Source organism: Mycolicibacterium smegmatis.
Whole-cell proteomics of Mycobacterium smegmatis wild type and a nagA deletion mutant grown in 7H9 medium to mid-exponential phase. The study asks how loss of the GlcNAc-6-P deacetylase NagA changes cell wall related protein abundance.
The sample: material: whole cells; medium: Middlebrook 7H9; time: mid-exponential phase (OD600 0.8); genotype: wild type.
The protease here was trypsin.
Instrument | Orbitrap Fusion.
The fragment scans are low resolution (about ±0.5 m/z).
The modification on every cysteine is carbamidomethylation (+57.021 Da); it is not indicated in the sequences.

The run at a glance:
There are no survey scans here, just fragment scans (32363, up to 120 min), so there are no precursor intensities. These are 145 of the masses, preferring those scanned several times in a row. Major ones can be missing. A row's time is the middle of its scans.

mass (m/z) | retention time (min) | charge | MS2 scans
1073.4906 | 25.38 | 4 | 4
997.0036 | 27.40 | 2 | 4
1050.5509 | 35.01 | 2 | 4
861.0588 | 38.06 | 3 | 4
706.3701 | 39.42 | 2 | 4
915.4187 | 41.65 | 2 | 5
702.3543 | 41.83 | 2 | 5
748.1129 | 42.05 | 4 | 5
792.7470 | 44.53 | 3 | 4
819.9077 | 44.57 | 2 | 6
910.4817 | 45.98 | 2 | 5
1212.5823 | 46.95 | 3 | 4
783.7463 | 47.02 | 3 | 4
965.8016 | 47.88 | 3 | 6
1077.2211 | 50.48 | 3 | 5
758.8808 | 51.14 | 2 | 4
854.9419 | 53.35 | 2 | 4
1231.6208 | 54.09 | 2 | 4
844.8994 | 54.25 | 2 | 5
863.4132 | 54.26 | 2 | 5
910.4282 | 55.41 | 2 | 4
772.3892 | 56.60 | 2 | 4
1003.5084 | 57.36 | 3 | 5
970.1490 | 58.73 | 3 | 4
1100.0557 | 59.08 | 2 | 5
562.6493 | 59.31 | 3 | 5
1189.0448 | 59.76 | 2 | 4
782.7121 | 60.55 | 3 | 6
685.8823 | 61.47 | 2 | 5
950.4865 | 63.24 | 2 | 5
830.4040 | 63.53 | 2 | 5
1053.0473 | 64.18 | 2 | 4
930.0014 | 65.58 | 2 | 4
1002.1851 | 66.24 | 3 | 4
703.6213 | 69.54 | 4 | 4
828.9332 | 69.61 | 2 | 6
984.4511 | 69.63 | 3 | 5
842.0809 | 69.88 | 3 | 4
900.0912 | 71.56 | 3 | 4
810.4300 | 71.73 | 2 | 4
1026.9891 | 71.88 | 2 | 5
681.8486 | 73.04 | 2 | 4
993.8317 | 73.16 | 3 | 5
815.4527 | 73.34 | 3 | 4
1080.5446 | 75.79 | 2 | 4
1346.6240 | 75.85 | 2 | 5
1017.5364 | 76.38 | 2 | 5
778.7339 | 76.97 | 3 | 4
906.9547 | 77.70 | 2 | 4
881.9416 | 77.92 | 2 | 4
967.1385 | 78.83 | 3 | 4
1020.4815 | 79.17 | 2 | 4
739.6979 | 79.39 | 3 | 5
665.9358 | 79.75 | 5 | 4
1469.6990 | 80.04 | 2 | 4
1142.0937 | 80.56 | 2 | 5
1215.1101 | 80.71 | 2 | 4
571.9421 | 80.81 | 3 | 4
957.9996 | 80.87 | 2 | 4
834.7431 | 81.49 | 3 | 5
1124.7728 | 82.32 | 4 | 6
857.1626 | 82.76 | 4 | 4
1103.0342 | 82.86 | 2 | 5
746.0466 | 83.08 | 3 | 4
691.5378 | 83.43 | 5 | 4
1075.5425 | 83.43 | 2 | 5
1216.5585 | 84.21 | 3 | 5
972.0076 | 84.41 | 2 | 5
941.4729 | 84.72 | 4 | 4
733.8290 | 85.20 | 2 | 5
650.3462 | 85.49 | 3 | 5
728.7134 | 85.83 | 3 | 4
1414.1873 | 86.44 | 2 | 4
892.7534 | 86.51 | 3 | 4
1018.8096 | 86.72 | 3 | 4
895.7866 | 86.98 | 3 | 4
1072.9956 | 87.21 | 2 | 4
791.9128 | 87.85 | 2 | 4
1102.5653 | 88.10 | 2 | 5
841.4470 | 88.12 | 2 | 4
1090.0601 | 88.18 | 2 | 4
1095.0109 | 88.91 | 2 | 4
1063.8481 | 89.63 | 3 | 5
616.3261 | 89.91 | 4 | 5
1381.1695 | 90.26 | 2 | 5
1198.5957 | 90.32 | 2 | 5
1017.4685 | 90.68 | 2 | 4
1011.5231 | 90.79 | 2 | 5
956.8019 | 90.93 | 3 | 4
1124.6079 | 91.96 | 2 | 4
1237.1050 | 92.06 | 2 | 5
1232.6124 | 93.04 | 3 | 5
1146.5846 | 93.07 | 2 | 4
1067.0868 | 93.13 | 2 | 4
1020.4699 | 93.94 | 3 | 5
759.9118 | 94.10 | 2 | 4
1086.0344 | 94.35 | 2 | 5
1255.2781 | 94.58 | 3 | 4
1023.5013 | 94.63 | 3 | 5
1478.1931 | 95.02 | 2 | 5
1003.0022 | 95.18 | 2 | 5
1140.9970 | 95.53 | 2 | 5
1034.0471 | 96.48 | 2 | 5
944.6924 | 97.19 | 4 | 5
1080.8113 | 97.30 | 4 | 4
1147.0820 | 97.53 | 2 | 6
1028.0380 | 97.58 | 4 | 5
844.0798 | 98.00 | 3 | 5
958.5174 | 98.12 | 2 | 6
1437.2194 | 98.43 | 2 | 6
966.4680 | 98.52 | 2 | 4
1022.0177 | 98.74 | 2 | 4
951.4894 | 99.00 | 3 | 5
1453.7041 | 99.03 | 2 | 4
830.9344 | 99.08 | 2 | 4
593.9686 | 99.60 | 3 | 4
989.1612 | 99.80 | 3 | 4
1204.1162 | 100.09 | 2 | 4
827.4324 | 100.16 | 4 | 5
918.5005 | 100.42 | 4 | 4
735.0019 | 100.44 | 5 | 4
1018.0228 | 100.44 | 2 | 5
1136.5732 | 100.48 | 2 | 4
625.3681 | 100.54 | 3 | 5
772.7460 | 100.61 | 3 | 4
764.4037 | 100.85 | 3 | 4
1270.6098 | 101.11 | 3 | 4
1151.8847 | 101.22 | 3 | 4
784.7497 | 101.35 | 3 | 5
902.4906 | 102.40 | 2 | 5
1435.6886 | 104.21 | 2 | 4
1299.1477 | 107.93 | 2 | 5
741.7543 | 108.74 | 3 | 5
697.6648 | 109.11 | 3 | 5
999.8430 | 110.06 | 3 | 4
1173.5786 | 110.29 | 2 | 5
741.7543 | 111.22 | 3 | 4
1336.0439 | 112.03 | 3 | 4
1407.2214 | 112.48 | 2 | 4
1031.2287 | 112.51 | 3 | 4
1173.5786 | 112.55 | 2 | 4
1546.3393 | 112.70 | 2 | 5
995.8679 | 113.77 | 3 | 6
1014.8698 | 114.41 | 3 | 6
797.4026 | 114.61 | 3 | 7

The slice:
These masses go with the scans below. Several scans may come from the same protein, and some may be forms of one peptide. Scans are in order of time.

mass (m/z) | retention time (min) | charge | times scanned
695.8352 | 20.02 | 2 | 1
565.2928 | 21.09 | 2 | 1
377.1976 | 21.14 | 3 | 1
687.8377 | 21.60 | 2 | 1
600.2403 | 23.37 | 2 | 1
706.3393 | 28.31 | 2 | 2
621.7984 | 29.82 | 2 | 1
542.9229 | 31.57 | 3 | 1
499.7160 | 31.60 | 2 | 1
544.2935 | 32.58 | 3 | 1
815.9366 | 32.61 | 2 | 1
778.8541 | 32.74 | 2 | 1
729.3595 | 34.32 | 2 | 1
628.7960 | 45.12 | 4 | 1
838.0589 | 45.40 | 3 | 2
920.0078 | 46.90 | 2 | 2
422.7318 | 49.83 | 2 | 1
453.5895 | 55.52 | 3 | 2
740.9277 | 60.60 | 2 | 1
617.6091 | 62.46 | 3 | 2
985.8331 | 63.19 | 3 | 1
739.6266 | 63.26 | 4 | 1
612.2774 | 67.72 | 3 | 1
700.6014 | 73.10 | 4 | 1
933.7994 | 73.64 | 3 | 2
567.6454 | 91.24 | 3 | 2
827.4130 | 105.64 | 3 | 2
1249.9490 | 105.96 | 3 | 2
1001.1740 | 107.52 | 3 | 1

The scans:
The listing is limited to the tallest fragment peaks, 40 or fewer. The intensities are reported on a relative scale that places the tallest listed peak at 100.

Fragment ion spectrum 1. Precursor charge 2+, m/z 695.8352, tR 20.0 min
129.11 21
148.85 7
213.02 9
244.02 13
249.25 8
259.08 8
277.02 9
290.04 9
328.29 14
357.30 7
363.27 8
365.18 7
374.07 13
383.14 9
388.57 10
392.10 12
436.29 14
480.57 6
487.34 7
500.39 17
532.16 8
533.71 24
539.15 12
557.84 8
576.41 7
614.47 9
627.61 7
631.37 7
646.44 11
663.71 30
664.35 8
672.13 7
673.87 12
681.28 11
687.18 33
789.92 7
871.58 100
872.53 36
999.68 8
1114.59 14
Candidate sequences:
#1 M[Oxidation]EDKPETAVAQR (strong)
Peak identities:
y8 871.58
y8 2+ 436.29
y9 999.68
y10 1114.59
y10 2+ 557.84
b2 277.02
b3 392.10
y3-NH3 357.30
b2-H2O 259.08
a2 249.25
y3 or b3-H2O 374.07
y9 2+ or b9-H2O 2+ 500.39
precursor-H2O 2+ 687.18
y8 isotope 872.53

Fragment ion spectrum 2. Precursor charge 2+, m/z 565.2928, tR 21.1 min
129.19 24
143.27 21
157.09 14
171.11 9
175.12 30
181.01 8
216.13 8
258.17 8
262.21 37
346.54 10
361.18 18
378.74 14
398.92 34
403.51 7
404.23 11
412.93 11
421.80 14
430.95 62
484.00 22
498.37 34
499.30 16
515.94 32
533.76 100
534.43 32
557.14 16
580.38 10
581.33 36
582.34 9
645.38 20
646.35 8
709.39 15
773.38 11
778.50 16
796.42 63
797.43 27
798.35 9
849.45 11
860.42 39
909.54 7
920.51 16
Candidate sequences:
#1 VGISQM[Oxidation]HVSR (very strong)
Peak identities:
y1 175.12
y2 262.21
y3 361.18
y4 498.37
y5 645.38
y6 773.38
y7 860.42
y7 2+ 430.95
y9 2+ 515.94
b2 157.09
y7-H2O 2+ 421.80
a2 129.19
y5 isotope 646.35

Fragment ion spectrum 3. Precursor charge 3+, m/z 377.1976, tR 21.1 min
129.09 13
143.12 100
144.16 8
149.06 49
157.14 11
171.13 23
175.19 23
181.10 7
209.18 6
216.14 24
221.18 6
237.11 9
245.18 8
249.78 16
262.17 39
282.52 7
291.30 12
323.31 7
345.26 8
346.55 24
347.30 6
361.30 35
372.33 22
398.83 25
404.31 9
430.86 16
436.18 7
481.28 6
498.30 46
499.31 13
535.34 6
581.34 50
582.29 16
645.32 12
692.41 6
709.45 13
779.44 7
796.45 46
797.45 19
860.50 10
The same neutral mass as scan 2, in a different charge state and at about the same time. Recurring here: that scan's b2, y1, y2, y3, y4, y5, y7 and y7 2+.
Candidate sequences:
#1 VGISQM[Oxidation]HVSR (very strong)
Peak identities:
y1 175.19
y2 262.17
y3 361.30
y3 2+ 181.10
y4 498.30
y4 2+ 249.78
y5 645.32
y5 2+ 323.31
y5 3+ 216.14
y7 860.50
y7 2+ 430.86
b2 157.14
y2-NH3 245.18
y4-NH3 481.28
a2 129.09
y4 isotope 499.31

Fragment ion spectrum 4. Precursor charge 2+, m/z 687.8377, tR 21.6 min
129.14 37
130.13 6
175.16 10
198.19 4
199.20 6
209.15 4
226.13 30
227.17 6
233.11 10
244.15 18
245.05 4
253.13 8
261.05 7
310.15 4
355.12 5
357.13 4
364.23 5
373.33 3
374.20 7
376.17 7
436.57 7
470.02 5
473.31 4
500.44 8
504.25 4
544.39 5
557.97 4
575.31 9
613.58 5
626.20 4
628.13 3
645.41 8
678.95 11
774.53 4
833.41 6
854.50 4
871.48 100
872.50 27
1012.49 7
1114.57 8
Compared with scan 1, this peptide measures about 15.99 Da lighter. The peaks in common include scan 1's y8, y10 and y10 2+. Shifted by that mass: scan 1's b2 to 261.05, b3 to 376.17.
Candidate sequences:
#1 MEDKPETAVAQR (very strong)
Peak identities:
y1 175.16
y3 374.20
y4 473.31
y5 544.39
y6 645.41
y7 774.53
y8 871.48
y9 2+ 500.44
y10 1114.57
y10 2+ 557.97
b2 261.05
b3 376.17
b4 504.25
y8-NH3 854.50
a2 233.11
precursor-H2O 2+ 678.95
y8 isotope 872.50

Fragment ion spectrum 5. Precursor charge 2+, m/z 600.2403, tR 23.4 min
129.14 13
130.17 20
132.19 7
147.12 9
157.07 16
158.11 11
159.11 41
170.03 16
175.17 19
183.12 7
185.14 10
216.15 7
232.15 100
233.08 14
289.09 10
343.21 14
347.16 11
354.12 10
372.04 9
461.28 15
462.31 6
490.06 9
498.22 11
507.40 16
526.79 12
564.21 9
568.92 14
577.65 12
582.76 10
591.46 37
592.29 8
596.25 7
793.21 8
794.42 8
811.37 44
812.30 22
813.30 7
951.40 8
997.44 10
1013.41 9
Candidate sequences: no reliable match

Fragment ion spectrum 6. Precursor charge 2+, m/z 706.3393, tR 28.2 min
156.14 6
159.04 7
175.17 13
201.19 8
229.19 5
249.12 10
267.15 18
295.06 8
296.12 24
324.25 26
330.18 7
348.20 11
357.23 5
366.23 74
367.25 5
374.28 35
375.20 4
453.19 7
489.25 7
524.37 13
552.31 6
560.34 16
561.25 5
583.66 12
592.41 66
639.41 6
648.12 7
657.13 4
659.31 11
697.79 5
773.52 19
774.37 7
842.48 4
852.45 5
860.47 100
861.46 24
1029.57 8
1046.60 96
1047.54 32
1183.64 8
Candidate sequences:
#1 VEHWSNVADQAR (very strong)
Peak identities:
y1 175.17
y3 374.28
y4 489.25
y5 560.34
y6 659.31
y6 2+ 330.18
y7 773.52
y8 860.47
y9 1046.60
y10 1183.64
y10 2+ 592.41
y11 2+ 657.13
b3 366.23
b4 552.31
b5 639.41
b7 852.45
y3-NH3 357.23
y8-H2O 842.48
y9-NH3 1029.57
b3-H2O 348.20
a2 201.19
immonium W 159.04
b3 isotope 367.25
y3 isotope 375.20
y5 isotope 561.25
y7 isotope 774.37
y8 isotope 861.46
y9 isotope 1047.54

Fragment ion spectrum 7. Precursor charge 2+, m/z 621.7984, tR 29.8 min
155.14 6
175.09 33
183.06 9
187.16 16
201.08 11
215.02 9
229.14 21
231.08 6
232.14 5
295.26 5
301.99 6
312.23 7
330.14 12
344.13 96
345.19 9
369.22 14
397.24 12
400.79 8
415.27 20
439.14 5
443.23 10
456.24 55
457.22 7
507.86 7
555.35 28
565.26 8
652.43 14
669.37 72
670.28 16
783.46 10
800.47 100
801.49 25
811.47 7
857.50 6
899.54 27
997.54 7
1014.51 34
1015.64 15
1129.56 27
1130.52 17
Candidate sequences:
#1 IDDVMNVSGHR (very strong)
Peak identities:
y1 175.09
y2 312.23
y3 369.22
y4 456.24
y5 555.35
y6 669.37
y7 800.47
y7 2+ 400.79
y8 899.54
y9 1014.51
y9 2+ 507.86
y10 1129.56
y10 2+ 565.26
b2 229.14
b3 344.13
b4 443.23
y2-NH3 295.26
y4-NH3 439.14
y6-NH3 652.43
y7-NH3 783.46
y9-NH3 997.54
b8-NH3 857.50
a2 201.08
a4 415.27
y4 isotope 457.22
y7 isotope 801.49
y9 isotope 1015.64
y10 isotope 1130.52

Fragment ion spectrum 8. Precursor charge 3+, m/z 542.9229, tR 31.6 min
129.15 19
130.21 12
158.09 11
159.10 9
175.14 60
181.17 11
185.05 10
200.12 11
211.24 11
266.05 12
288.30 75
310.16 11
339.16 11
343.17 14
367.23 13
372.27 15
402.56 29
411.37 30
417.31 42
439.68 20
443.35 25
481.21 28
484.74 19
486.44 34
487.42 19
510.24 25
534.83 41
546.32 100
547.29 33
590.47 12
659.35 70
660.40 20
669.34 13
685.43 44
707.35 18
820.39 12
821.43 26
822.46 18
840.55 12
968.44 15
Candidate sequences:
#1 ASAHGGPENM[Oxidation]IEELR (very strong)
Peak identities:
y1 175.14
y2 288.30
y3 417.31
y4 546.32
y5 659.35
b4 367.23
b6 481.21
b8 707.35
b9 821.43
b9 2+ 411.37
b10 968.44
b10 2+ 484.74
y1-NH3 158.09
a4 339.16
y4 isotope 547.29
y5 isotope 660.40

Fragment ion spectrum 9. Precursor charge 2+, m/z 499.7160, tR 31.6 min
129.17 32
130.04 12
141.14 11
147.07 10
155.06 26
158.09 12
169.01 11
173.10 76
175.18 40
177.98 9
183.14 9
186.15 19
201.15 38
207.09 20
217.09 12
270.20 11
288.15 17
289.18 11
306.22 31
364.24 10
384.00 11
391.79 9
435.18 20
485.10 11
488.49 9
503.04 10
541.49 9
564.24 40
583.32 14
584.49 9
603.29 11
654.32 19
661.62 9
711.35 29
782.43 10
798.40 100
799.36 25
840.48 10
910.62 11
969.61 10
Candidate sequences:
#1 AESFEEMR (very strong)
Peak identities:
y1 175.18
y2 306.22
y4 564.24
y5 711.35
y6 798.40
b2 201.15
b3 288.15
y1-NH3 158.09
b2-H2O 183.14
b3-H2O 270.20
a2 173.10
b4 or y3 435.18
y6 isotope 799.36

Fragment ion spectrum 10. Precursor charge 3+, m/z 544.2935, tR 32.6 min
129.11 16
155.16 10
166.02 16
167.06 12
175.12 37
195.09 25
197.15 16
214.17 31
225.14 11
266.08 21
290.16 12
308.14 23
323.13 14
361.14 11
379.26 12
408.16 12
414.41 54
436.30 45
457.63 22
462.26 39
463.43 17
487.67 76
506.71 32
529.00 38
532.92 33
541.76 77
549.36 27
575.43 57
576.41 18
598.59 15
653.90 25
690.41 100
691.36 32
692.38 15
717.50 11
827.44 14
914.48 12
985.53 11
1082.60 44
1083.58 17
Candidate sequences:
#1 LGHQIPASHDLSSLR (very strong)
Peak identities:
y1 175.12
y4 462.26
y5 575.43
y6 690.41
y7 827.44
y7 2+ 414.41
y8 914.48
y8 2+ 457.63
y9 985.53
y10 1082.60
y10 2+ 541.76
y11 2+ 598.59
y13 3+ 487.67
y14 3+ 506.71
b3 308.14
b4 436.30
b5 549.36
b7 717.50
b10 2+ 529.00
y10-H2O 2+ 532.92
b3-H2O 290.16
y4 isotope 463.43
y5 isotope 576.41
y6 isotope 691.36
y10 isotope 1083.58

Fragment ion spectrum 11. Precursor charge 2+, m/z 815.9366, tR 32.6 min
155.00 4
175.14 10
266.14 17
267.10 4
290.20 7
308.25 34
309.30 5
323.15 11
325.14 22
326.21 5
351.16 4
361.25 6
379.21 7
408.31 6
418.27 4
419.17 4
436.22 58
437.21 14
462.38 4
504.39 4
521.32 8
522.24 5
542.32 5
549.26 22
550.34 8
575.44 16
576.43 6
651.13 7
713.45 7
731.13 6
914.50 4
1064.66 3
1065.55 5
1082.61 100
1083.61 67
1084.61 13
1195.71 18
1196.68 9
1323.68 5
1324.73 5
The same neutral mass as scan 10, in a different charge state and at about the same time. The peaks in common include scan 10's b3, b4, b5, y1, y4, y5, y8 and y10.
Candidate sequences:
#1 LGHQIPASHDLSSLR (very strong)
Peak identities:
y1 175.14
y4 462.38
y5 575.44
y8 914.50
y10 1082.61
y11 1195.71
y12 1323.68
y13 2+ 731.13
b3 308.25
b4 436.22
b5 549.26
y10-H2O 1064.66
y10-NH3 1065.55
b3-H2O 290.20
b4-H2O 418.27
a4 408.31
a5 521.32
b4 isotope 437.21
b5 isotope 550.34
y5 isotope 576.43
y10 isotope 1083.61
y11 isotope 1196.68

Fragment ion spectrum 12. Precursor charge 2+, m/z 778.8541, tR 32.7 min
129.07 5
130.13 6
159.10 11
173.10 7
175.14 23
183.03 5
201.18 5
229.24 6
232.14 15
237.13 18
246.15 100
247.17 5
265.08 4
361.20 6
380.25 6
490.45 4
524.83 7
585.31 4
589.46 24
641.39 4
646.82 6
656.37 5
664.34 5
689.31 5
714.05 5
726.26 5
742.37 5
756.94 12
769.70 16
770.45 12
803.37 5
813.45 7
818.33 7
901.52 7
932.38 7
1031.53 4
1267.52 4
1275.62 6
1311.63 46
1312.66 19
Candidate sequences:
#1 TYDESMALREDAR (very strong)
Peak identities:
y1 175.14
y2 246.15
y3 361.20
y4 490.45
y9 2+ 524.83
y10 2+ 589.46
y11 2+ 646.82
b2 265.08
b11 1311.63
b11 2+ 656.37
y2-NH3 229.24
y6-NH3 742.37
y7-NH3 813.45
y9-NH3 1031.53
y11-NH3 1275.62
a2 237.13
precursor-H2O 2+ 769.70
b11 isotope 1312.66

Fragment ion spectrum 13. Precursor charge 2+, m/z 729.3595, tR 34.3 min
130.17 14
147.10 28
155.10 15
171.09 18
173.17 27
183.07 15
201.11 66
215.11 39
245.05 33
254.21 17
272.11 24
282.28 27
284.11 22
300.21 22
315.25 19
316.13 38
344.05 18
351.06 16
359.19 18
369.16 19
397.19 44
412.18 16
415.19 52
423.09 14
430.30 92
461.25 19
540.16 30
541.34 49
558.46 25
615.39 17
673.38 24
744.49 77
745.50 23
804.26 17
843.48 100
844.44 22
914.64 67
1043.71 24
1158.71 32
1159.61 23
Candidate sequences:
#1 EAVDEAVADQPSVK (very strong)
Peak identities:
y1 147.10
y4 430.30
y5 558.46
y6 673.38
y7 744.49
y8 843.48
y9 914.64
y10 1043.71
y11 1158.71
b2 201.11
b3 300.21
b4 415.19
b6 615.39
y1-NH3 130.17
y3-H2O 315.25
y5-NH3 541.34
b2-H2O 183.07
b3-H2O 282.28
b4-H2O 397.19
a2 173.17
a3 272.11
y7 isotope 745.50
y8 isotope 844.44
y11 isotope 1159.61

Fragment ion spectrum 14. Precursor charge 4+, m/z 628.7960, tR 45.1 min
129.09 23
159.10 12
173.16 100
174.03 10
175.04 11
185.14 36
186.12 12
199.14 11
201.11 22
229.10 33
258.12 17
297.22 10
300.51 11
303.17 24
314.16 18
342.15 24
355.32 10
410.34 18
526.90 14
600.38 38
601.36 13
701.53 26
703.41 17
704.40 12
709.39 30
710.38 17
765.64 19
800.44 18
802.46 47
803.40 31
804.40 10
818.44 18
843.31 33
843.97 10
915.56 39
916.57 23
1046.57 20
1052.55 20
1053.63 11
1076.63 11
Candidate sequences:
#1 IQCLGEPESDDTVHIVEDDGRK (strong)
Peak identities:
y2 303.17
y7 818.44
y1-H2O 129.09
y7-H2O or y21 3+ 800.44

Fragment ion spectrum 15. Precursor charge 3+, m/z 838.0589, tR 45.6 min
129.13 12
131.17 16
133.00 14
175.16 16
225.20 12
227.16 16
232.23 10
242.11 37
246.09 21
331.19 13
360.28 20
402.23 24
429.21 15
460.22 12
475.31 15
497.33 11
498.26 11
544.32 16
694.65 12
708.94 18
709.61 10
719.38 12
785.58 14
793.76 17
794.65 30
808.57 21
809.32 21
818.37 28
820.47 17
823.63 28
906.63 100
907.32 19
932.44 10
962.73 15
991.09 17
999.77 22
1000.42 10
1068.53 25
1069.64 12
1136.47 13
Candidate sequences:
#1 IQCLGEPESDDTVHIVEDDGRK (strong)
Peak identities:
y3 360.28
y4 475.31
y6 719.38
y7 818.37
y9 1068.53
y14 2+ 793.76
y16 2+ 906.63
y18 2+ 999.77
y20 2+ 1136.47
b2 242.11
b3 402.23
y1-H2O 129.13
y21-H2O 3+ 794.65
b2-NH3 225.20
b4-H2O 497.33
a5 544.32
y9 isotope 1069.64

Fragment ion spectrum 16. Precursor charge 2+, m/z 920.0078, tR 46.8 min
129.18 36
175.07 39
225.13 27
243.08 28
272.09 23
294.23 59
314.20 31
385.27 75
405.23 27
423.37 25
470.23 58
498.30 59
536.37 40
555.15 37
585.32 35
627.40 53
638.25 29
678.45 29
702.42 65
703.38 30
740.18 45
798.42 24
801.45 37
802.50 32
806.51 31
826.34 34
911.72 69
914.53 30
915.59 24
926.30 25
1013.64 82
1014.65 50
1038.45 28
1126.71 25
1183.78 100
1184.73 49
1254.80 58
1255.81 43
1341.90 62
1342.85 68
Candidate sequences:
#1 TTSAHSAGIVIVGGGLAATR (very strong)
Peak identities:
y8 702.42
y9 801.45
y10 914.53
y11 1013.64
y12 1126.71
y13 1183.78
y14 1254.80
y15 1341.90
y16 2+ 740.18
b5 498.30
b6 585.32
b9 826.34
b11 1038.45
b3-H2O 272.09
b7-H2O 638.25
a5 470.23
a9 798.42
y1 or a2 175.07
y8 isotope 703.38
y11 isotope 1014.65
y13 isotope 1184.73
y14 isotope 1255.81

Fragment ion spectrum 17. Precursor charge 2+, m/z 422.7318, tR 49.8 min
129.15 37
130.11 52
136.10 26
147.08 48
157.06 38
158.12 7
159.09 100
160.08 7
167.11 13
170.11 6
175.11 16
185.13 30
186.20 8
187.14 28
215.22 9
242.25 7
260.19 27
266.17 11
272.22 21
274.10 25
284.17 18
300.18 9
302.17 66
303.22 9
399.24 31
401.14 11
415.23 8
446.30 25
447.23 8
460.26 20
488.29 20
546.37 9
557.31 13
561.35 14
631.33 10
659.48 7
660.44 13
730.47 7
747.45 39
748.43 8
Candidate sequences:
#1 PSVDWLK (very strong)
Peak identities:
y1 147.08
y2 260.19
y3 446.30
y4 561.35
y5 660.44
y6 747.45
b2 185.13
b3 284.17
b4 399.24
y1-H2O 129.15
y1-NH3 130.11
y2-H2O 242.25
y6-NH3 730.47
b2-H2O 167.11
b3-H2O 266.17
a2 157.06
a5 557.31
immonium W 159.09
y3 isotope 447.23
y6 isotope 748.43

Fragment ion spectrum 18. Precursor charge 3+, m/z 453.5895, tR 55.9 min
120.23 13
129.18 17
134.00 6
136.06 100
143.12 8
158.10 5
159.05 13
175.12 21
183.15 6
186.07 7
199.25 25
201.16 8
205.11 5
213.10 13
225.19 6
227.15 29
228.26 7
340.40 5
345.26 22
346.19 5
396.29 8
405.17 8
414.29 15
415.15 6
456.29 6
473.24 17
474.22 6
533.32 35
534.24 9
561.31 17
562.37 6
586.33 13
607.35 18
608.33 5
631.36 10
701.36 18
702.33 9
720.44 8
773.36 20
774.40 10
Candidate sequences:
#1 RIGSFPDLQGIR (very strong)
Peak identities:
y1 175.12
y3 345.26
y4 473.24
y5 586.33
y6 701.36
b2 2+ 136.06
b4 414.29
b5 561.31
b7 773.36
y1-NH3 158.10
y4-NH3 456.29
b4-H2O 396.29
a1 129.18
a5 533.32
b4 isotope 415.15
y4 isotope 474.22
b5 isotope 562.37
y6 isotope 702.33
b7 isotope 774.40

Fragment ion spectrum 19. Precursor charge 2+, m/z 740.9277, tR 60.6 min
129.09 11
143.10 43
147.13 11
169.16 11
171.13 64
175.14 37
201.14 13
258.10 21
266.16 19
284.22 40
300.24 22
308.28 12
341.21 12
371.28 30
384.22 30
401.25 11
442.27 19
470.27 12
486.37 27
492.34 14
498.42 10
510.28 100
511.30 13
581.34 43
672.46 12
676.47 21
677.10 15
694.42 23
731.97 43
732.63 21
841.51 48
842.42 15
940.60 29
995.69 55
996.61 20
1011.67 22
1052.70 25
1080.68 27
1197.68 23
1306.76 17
Candidate sequences:
#1 ESLRPLLASLPER (strong)
Peak identities:
y1 175.14
y3 401.25
y6 672.46
y9 995.69
y9 2+ 498.42
y12 2+ 676.47
b4 486.37
b10 1080.68
b12 1306.76
a10 1052.70
y3-NH3 or y7-H2O 2+ 384.22
precursor-H2O 2+ 731.97
y9 isotope 996.61

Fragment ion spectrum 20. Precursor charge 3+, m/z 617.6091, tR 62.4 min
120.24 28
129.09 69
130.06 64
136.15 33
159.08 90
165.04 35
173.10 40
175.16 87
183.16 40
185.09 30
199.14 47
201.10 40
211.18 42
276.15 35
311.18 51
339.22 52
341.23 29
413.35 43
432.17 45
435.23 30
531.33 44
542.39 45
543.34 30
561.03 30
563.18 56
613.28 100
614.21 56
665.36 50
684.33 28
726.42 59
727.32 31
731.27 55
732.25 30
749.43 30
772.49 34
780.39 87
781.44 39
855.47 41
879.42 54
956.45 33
Candidate sequences:
#1 M[Oxidation]QDNWGFTELAEHTR (very strong)
Peak identities:
y1 175.16
y3 413.35
y4 542.39
y5 613.28
y6 726.42
y7 855.47
y8 956.45
b9 2+ 563.18
y2 or b2 276.15
y12 2+ or b6-NH3 731.27
immonium F 120.24
immonium W 159.08
y6 isotope 727.32

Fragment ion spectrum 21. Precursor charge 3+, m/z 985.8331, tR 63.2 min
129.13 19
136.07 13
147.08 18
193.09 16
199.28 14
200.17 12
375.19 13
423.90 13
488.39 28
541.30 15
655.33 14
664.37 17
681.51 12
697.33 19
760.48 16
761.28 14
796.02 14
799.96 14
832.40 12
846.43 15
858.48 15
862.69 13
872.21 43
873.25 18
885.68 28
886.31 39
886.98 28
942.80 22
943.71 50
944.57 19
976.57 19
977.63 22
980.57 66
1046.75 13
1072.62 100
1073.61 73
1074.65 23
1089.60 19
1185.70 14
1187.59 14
Candidate sequences:
#1 RSEYAGPITIVSDEDHLPYDRPPLSK (strong)
Peak identities:
y1 147.08
y5 541.30
y6 697.33
y10 1185.70
b6 664.37
b11 1187.59
b16 2+ 886.31
b17 2+ 942.80
a8 846.43
a1 or y1-H2O 129.13
b9 2+ or y8 2+ 488.39
y9 or b19 2+ 1072.62
immonium Y 136.07

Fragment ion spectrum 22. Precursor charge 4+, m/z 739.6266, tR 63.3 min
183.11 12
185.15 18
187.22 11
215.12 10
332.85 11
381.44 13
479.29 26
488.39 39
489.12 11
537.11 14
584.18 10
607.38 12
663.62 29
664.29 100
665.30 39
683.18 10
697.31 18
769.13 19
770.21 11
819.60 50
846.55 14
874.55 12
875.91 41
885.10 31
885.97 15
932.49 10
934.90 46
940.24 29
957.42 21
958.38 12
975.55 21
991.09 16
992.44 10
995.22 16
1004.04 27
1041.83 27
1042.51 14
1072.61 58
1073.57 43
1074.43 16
Candidate sequences:
#1 RSEYAGPITIVSDEDHLPYDRPPLSK (strong)
Peak identities:
y6 697.31
y9 1072.61
y15 2+ 885.10
y16 2+ 934.90
y18 2+ 1041.83
b3 2+ 187.22
b5 607.38
b6 664.29
b6 2+ 332.85
b7 2+ 381.44
b8 874.55
y15-H2O 2+ 875.91
b9 2+ or y8 2+ 488.39
y8 or b9 975.55
y17 2+ or b18 2+ 991.09
b6 isotope 665.30
y9 isotope 1073.57

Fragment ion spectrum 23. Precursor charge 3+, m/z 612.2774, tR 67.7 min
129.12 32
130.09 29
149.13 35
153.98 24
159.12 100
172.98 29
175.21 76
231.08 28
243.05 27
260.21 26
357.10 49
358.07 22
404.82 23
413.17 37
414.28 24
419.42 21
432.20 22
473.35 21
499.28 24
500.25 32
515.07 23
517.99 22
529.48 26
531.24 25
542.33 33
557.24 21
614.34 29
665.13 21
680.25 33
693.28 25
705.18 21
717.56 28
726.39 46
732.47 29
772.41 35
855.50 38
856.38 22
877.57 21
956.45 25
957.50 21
Against scan 20, this peptide measures about 16.00 Da lighter. Shared peaks include scan 20's y1, y3, y4, y6, y7 and y8.
Candidate sequences:
#1 MQDNWGFTELAEHTR (very strong)
Peak identities:
y1 175.21
y3 413.17
y4 542.33
y6 726.39
y7 855.50
y8 956.45
b2 260.21
b6 732.47
y7-H2O 2+ 419.42
b2-NH3 243.05
b3-H2O 357.10
immonium W 159.12
y7 isotope 856.38

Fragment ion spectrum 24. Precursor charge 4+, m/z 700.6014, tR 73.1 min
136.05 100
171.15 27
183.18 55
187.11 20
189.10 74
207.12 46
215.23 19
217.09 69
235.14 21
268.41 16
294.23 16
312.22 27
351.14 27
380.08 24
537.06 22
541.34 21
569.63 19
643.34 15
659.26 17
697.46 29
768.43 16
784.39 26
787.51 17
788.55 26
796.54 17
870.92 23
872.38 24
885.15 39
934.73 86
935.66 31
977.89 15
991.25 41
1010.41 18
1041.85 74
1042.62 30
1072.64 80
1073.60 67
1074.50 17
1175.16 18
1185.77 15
Relative to scan 22, this peptide measures about 156.10 Da lighter. Shared peaks include that scan's y6, y9, y15 2+, y16 2+ and y18 2+.
Candidate sequences:
#1 SEYAGPITIVSDEDHLPYDRPPLSK (very strong)
Peak identities:
y5 541.34
y6 697.46
y9 1072.64
y9 2+ 537.06
y10 1185.77
y13 2+ 784.39
y15 2+ 885.15
y16 2+ 934.73
y17 2+ 991.25
y18 2+ 1041.85
y21 2+ 1175.16
b2 217.09
b3 380.08
a2 189.10
immonium Y 136.05
y9 isotope 1073.60

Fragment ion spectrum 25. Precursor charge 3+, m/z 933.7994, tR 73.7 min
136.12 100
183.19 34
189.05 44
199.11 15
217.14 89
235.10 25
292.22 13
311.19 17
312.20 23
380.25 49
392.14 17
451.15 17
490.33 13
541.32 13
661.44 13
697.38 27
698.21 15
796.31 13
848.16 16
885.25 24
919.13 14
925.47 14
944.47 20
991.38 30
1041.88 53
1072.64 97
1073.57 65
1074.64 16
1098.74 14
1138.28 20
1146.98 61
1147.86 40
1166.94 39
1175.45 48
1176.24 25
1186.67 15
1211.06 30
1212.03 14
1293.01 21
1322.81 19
Same neutral mass as scan 24, in a different charge state. The peaks in common include that scan's b2, b3, y5, y6, y9, y17 2+, y18 2+ and y21 2+.
Candidate sequences:
#1 SEYAGPITIVSDEDHLPYDRPPLSK (strong)
Peak identities:
y5 541.32
y6 697.38
y9 1072.64
y11 1322.81
y17 2+ 991.38
y17 3+ 661.44
y18 2+ 1041.88
y20 2+ 1146.98
y21 2+ 1175.45
y22 2+ 1211.06
b2 217.14
b3 380.25
b4 451.15
y16-H2O 2+ 925.47
b2-H2O 199.11
b5-H2O 490.33
a2 189.05
y15 2+ or b24 3+ 885.25
immonium Y 136.12
y6 isotope 698.21
y9 isotope 1073.57

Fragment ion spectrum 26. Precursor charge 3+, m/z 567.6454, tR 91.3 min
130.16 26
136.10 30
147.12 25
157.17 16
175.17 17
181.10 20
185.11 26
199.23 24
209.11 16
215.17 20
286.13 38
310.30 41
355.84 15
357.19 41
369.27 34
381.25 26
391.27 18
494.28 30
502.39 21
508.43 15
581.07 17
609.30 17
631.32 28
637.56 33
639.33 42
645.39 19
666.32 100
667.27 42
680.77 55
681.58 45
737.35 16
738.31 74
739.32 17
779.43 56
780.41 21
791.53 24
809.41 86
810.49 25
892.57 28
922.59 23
Candidate sequences:
#1 ETHTGLVALIGDLAYK (very strong)
Peak identities:
y1 147.12
y2 310.30
y3 381.25
y4 494.28
y5 609.30
y6 666.32
y7 779.43
y8 892.57
b6 639.33
b7 738.31
b8 809.41
b9 922.59
y1-NH3 130.16
immonium Y 136.10
y6 isotope 667.27
b7 isotope 739.32
y7 isotope 780.41
b8 isotope 810.49

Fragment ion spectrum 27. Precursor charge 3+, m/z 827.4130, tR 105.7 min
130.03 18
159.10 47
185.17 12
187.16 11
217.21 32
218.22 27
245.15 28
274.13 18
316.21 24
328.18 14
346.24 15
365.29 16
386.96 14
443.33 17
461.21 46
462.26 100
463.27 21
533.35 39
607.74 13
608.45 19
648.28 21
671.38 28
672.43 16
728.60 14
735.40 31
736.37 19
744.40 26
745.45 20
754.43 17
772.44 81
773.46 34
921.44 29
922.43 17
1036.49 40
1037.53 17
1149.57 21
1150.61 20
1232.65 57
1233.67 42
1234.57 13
Candidate sequences:
#1 RLSWQTPFTDVLDWSDAPFAK (very strong)
Peak identities:
y2 218.22
y3 365.29
y4 462.26
y5 533.35
y6 648.28
y7 735.40
y8 921.44
y8 2+ 461.21
y9 1036.49
y10 1149.57
b5 671.38
b6 772.44
b6 2+ 386.96
b10 1232.65
y1-NH3 130.03
b6-H2O 754.43
b10-H2O 2+ 607.74
a6 744.40
immonium W 159.10
y4 isotope 463.27
y7 isotope 736.37
b6 isotope 773.46
y8 isotope 922.43
y9 isotope 1037.53
b10 isotope 1233.67

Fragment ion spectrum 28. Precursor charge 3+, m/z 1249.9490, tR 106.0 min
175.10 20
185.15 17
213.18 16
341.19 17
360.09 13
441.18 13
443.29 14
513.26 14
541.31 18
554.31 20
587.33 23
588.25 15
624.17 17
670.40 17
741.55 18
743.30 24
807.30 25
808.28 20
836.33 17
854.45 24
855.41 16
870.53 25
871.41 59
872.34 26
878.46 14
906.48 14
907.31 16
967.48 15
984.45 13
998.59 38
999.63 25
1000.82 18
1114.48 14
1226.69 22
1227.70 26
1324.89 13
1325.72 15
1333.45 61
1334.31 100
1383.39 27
Candidate sequences:
#1 IVDDEGNQLVPGADEAEHVTGYLVLDQPWPAMLR (strong)
Peak identities:
y1 175.10
y5 587.33
y7 870.53
y8 998.59
y10 1226.69
y11 1325.72
y24 2+ 1333.45
b2 213.18
b4 443.29
b7 743.30
b8 871.41
b9 984.45
b5-H2O 554.31
b8-NH3 854.45
b9-NH3 967.48
a2 185.15
b8-NH3 isotope 855.41
b8 isotope 872.34
y8 isotope 999.63

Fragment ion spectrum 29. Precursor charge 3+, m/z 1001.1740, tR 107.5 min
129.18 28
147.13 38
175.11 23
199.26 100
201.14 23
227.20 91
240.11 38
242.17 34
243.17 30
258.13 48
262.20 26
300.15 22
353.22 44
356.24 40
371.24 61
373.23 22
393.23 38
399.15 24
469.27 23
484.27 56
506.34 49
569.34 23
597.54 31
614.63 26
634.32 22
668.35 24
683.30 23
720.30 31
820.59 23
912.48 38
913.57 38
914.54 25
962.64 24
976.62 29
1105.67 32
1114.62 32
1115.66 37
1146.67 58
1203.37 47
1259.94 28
Candidate sequences:
#1 LLEQILADEETHIDYLETQLQLMDK (very strong)
Peak identities:
y1 147.13
y2 262.20
y3 393.23
y4 506.34
y5 634.32
y8 976.62
y9 1105.67
y19 2+ 1146.67
y20 2+ 1203.37
y21 2+ 1259.94
b2 227.20
b3 356.24
b4 484.27
b5 597.54
y1-H2O 129.18
a2 199.26

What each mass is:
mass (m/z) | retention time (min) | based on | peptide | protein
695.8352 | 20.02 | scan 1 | M[Oxidation]EDKPETAVAQR | Adenylate kinase (A0QZ93)
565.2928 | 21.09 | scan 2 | VGISQM[Oxidation]HVSR | RNA polymerase sigma-F factor (A0QTD8)
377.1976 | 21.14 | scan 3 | VGISQM[Oxidation]HVSR | RNA polymerase sigma-F factor (A0QTD8)
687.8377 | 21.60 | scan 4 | MEDKPETAVAQR | Adenylate kinase (A0QZ93)
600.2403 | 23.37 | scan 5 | unlabelled | -
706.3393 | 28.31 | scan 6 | VEHWSNVADQAR | FAD-dependent pyridine nucleotide-disulfide oxidoreductase (I7G5J6)
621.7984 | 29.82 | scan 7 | IDDVMNVSGHR | acsA
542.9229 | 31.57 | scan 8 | ASAHGGPENM[Oxidation]IEELR | acsA
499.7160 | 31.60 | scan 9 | AESFEEMR | bfr
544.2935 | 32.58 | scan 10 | LGHQIPASHDLSSLR | acsA
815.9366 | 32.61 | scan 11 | LGHQIPASHDLSSLR | acsA
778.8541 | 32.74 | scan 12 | TYDESMALREDAR | FAD-dependent pyridine nucleotide-disulfide oxidoreductase (I7G5J6)
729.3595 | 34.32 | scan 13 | EAVDEAVADQPSVK | acsA
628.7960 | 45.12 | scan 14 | IQCLGEPESDDTVHIVEDDGRK | FAD-dependent pyridine nucleotide-disulfide oxidoreductase (I7G5J6)
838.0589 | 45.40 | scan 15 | IQCLGEPESDDTVHIVEDDGRK | FAD-dependent pyridine nucleotide-disulfide oxidoreductase (I7G5J6)
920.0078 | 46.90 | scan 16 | TTSAHSAGIVIVGGGLAATR | FAD-dependent pyridine nucleotide-disulfide oxidoreductase (I7G5J6)
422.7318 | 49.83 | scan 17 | PSVDWLK | FAD-dependent pyridine nucleotide-disulfide oxidoreductase (I7G5J6)
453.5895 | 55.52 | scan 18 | RIGSFPDLQGIR | FAD-dependent pyridine nucleotide-disulfide oxidoreductase (I7G5J6)
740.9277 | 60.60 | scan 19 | ESLRPLLASLPER | RNA polymerase sigma-F factor (A0QTD8)
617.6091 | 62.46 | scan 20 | M[Oxidation]QDNWGFTELAEHTR | bfr
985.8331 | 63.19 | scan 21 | RSEYAGPITIVSDEDHLPYDRPPLSK | FAD-dependent pyridine nucleotide-disulfide oxidoreductase (I7G5J6)
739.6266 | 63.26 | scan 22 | RSEYAGPITIVSDEDHLPYDRPPLSK | FAD-dependent pyridine nucleotide-disulfide oxidoreductase (I7G5J6)
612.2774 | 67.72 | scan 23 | MQDNWGFTELAEHTR | bfr
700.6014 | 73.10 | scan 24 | SEYAGPITIVSDEDHLPYDRPPLSK | FAD-dependent pyridine nucleotide-disulfide oxidoreductase (I7G5J6)
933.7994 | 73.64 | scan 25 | SEYAGPITIVSDEDHLPYDRPPLSK | FAD-dependent pyridine nucleotide-disulfide oxidoreductase (I7G5J6)
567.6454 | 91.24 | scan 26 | ETHTGLVALIGDLAYK | Adenylate kinase (A0QZ93)
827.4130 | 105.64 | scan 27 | RLSWQTPFTDVLDWSDAPFAK | acsA
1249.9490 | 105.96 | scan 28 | IVDDEGNQLVPGADEAEHVTGYLVLDQPWPAMLR | acsA
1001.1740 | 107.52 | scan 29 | LLEQILADEETHIDYLETQLQLMDK | bfr

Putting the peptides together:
- Scans 1, 4 and 26: 2 peptides of Adenylate kinase (MSMEG_3942, A0QZ93). These scans cover residues 1-12 and 27-42 of its 498 residues.
- Scans 2, 3 and 19: 2 peptides of RNA polymerase sigma-F factor (MSMEG_1804, A0QTD8). These scans cover residues 193-205 and 227-236 of its 250 residues.
- Scans 6, 12, 14, 15, 16, 17, 18, 21, 22, 24 and 25: 8 peptides of FAD-dependent pyridine nucleotide-disulfide oxidoreductase (MSMEI_1381, I7G5J6). These scans cover residues 2-21, 28-53, 117-128, 132-144, 244-250, 292-303 and 332-353 of its 395 residues.
- Scans 7, 8, 10, 11, 13, 27 and 28: 6 peptides of Acetyl-coenzyme A synthetase (acsA, A0R5G1). These scans cover residues 336-356, 489-502, 655-669, 736-769, 812-822 and 863-877 of its 940 residues.
- Scans 9, 20, 23 and 29: 3 peptides of Bacterioferritin (bfr, I7G9Y1). These scans cover residues 31-53 and 119-143 of its 161 residues.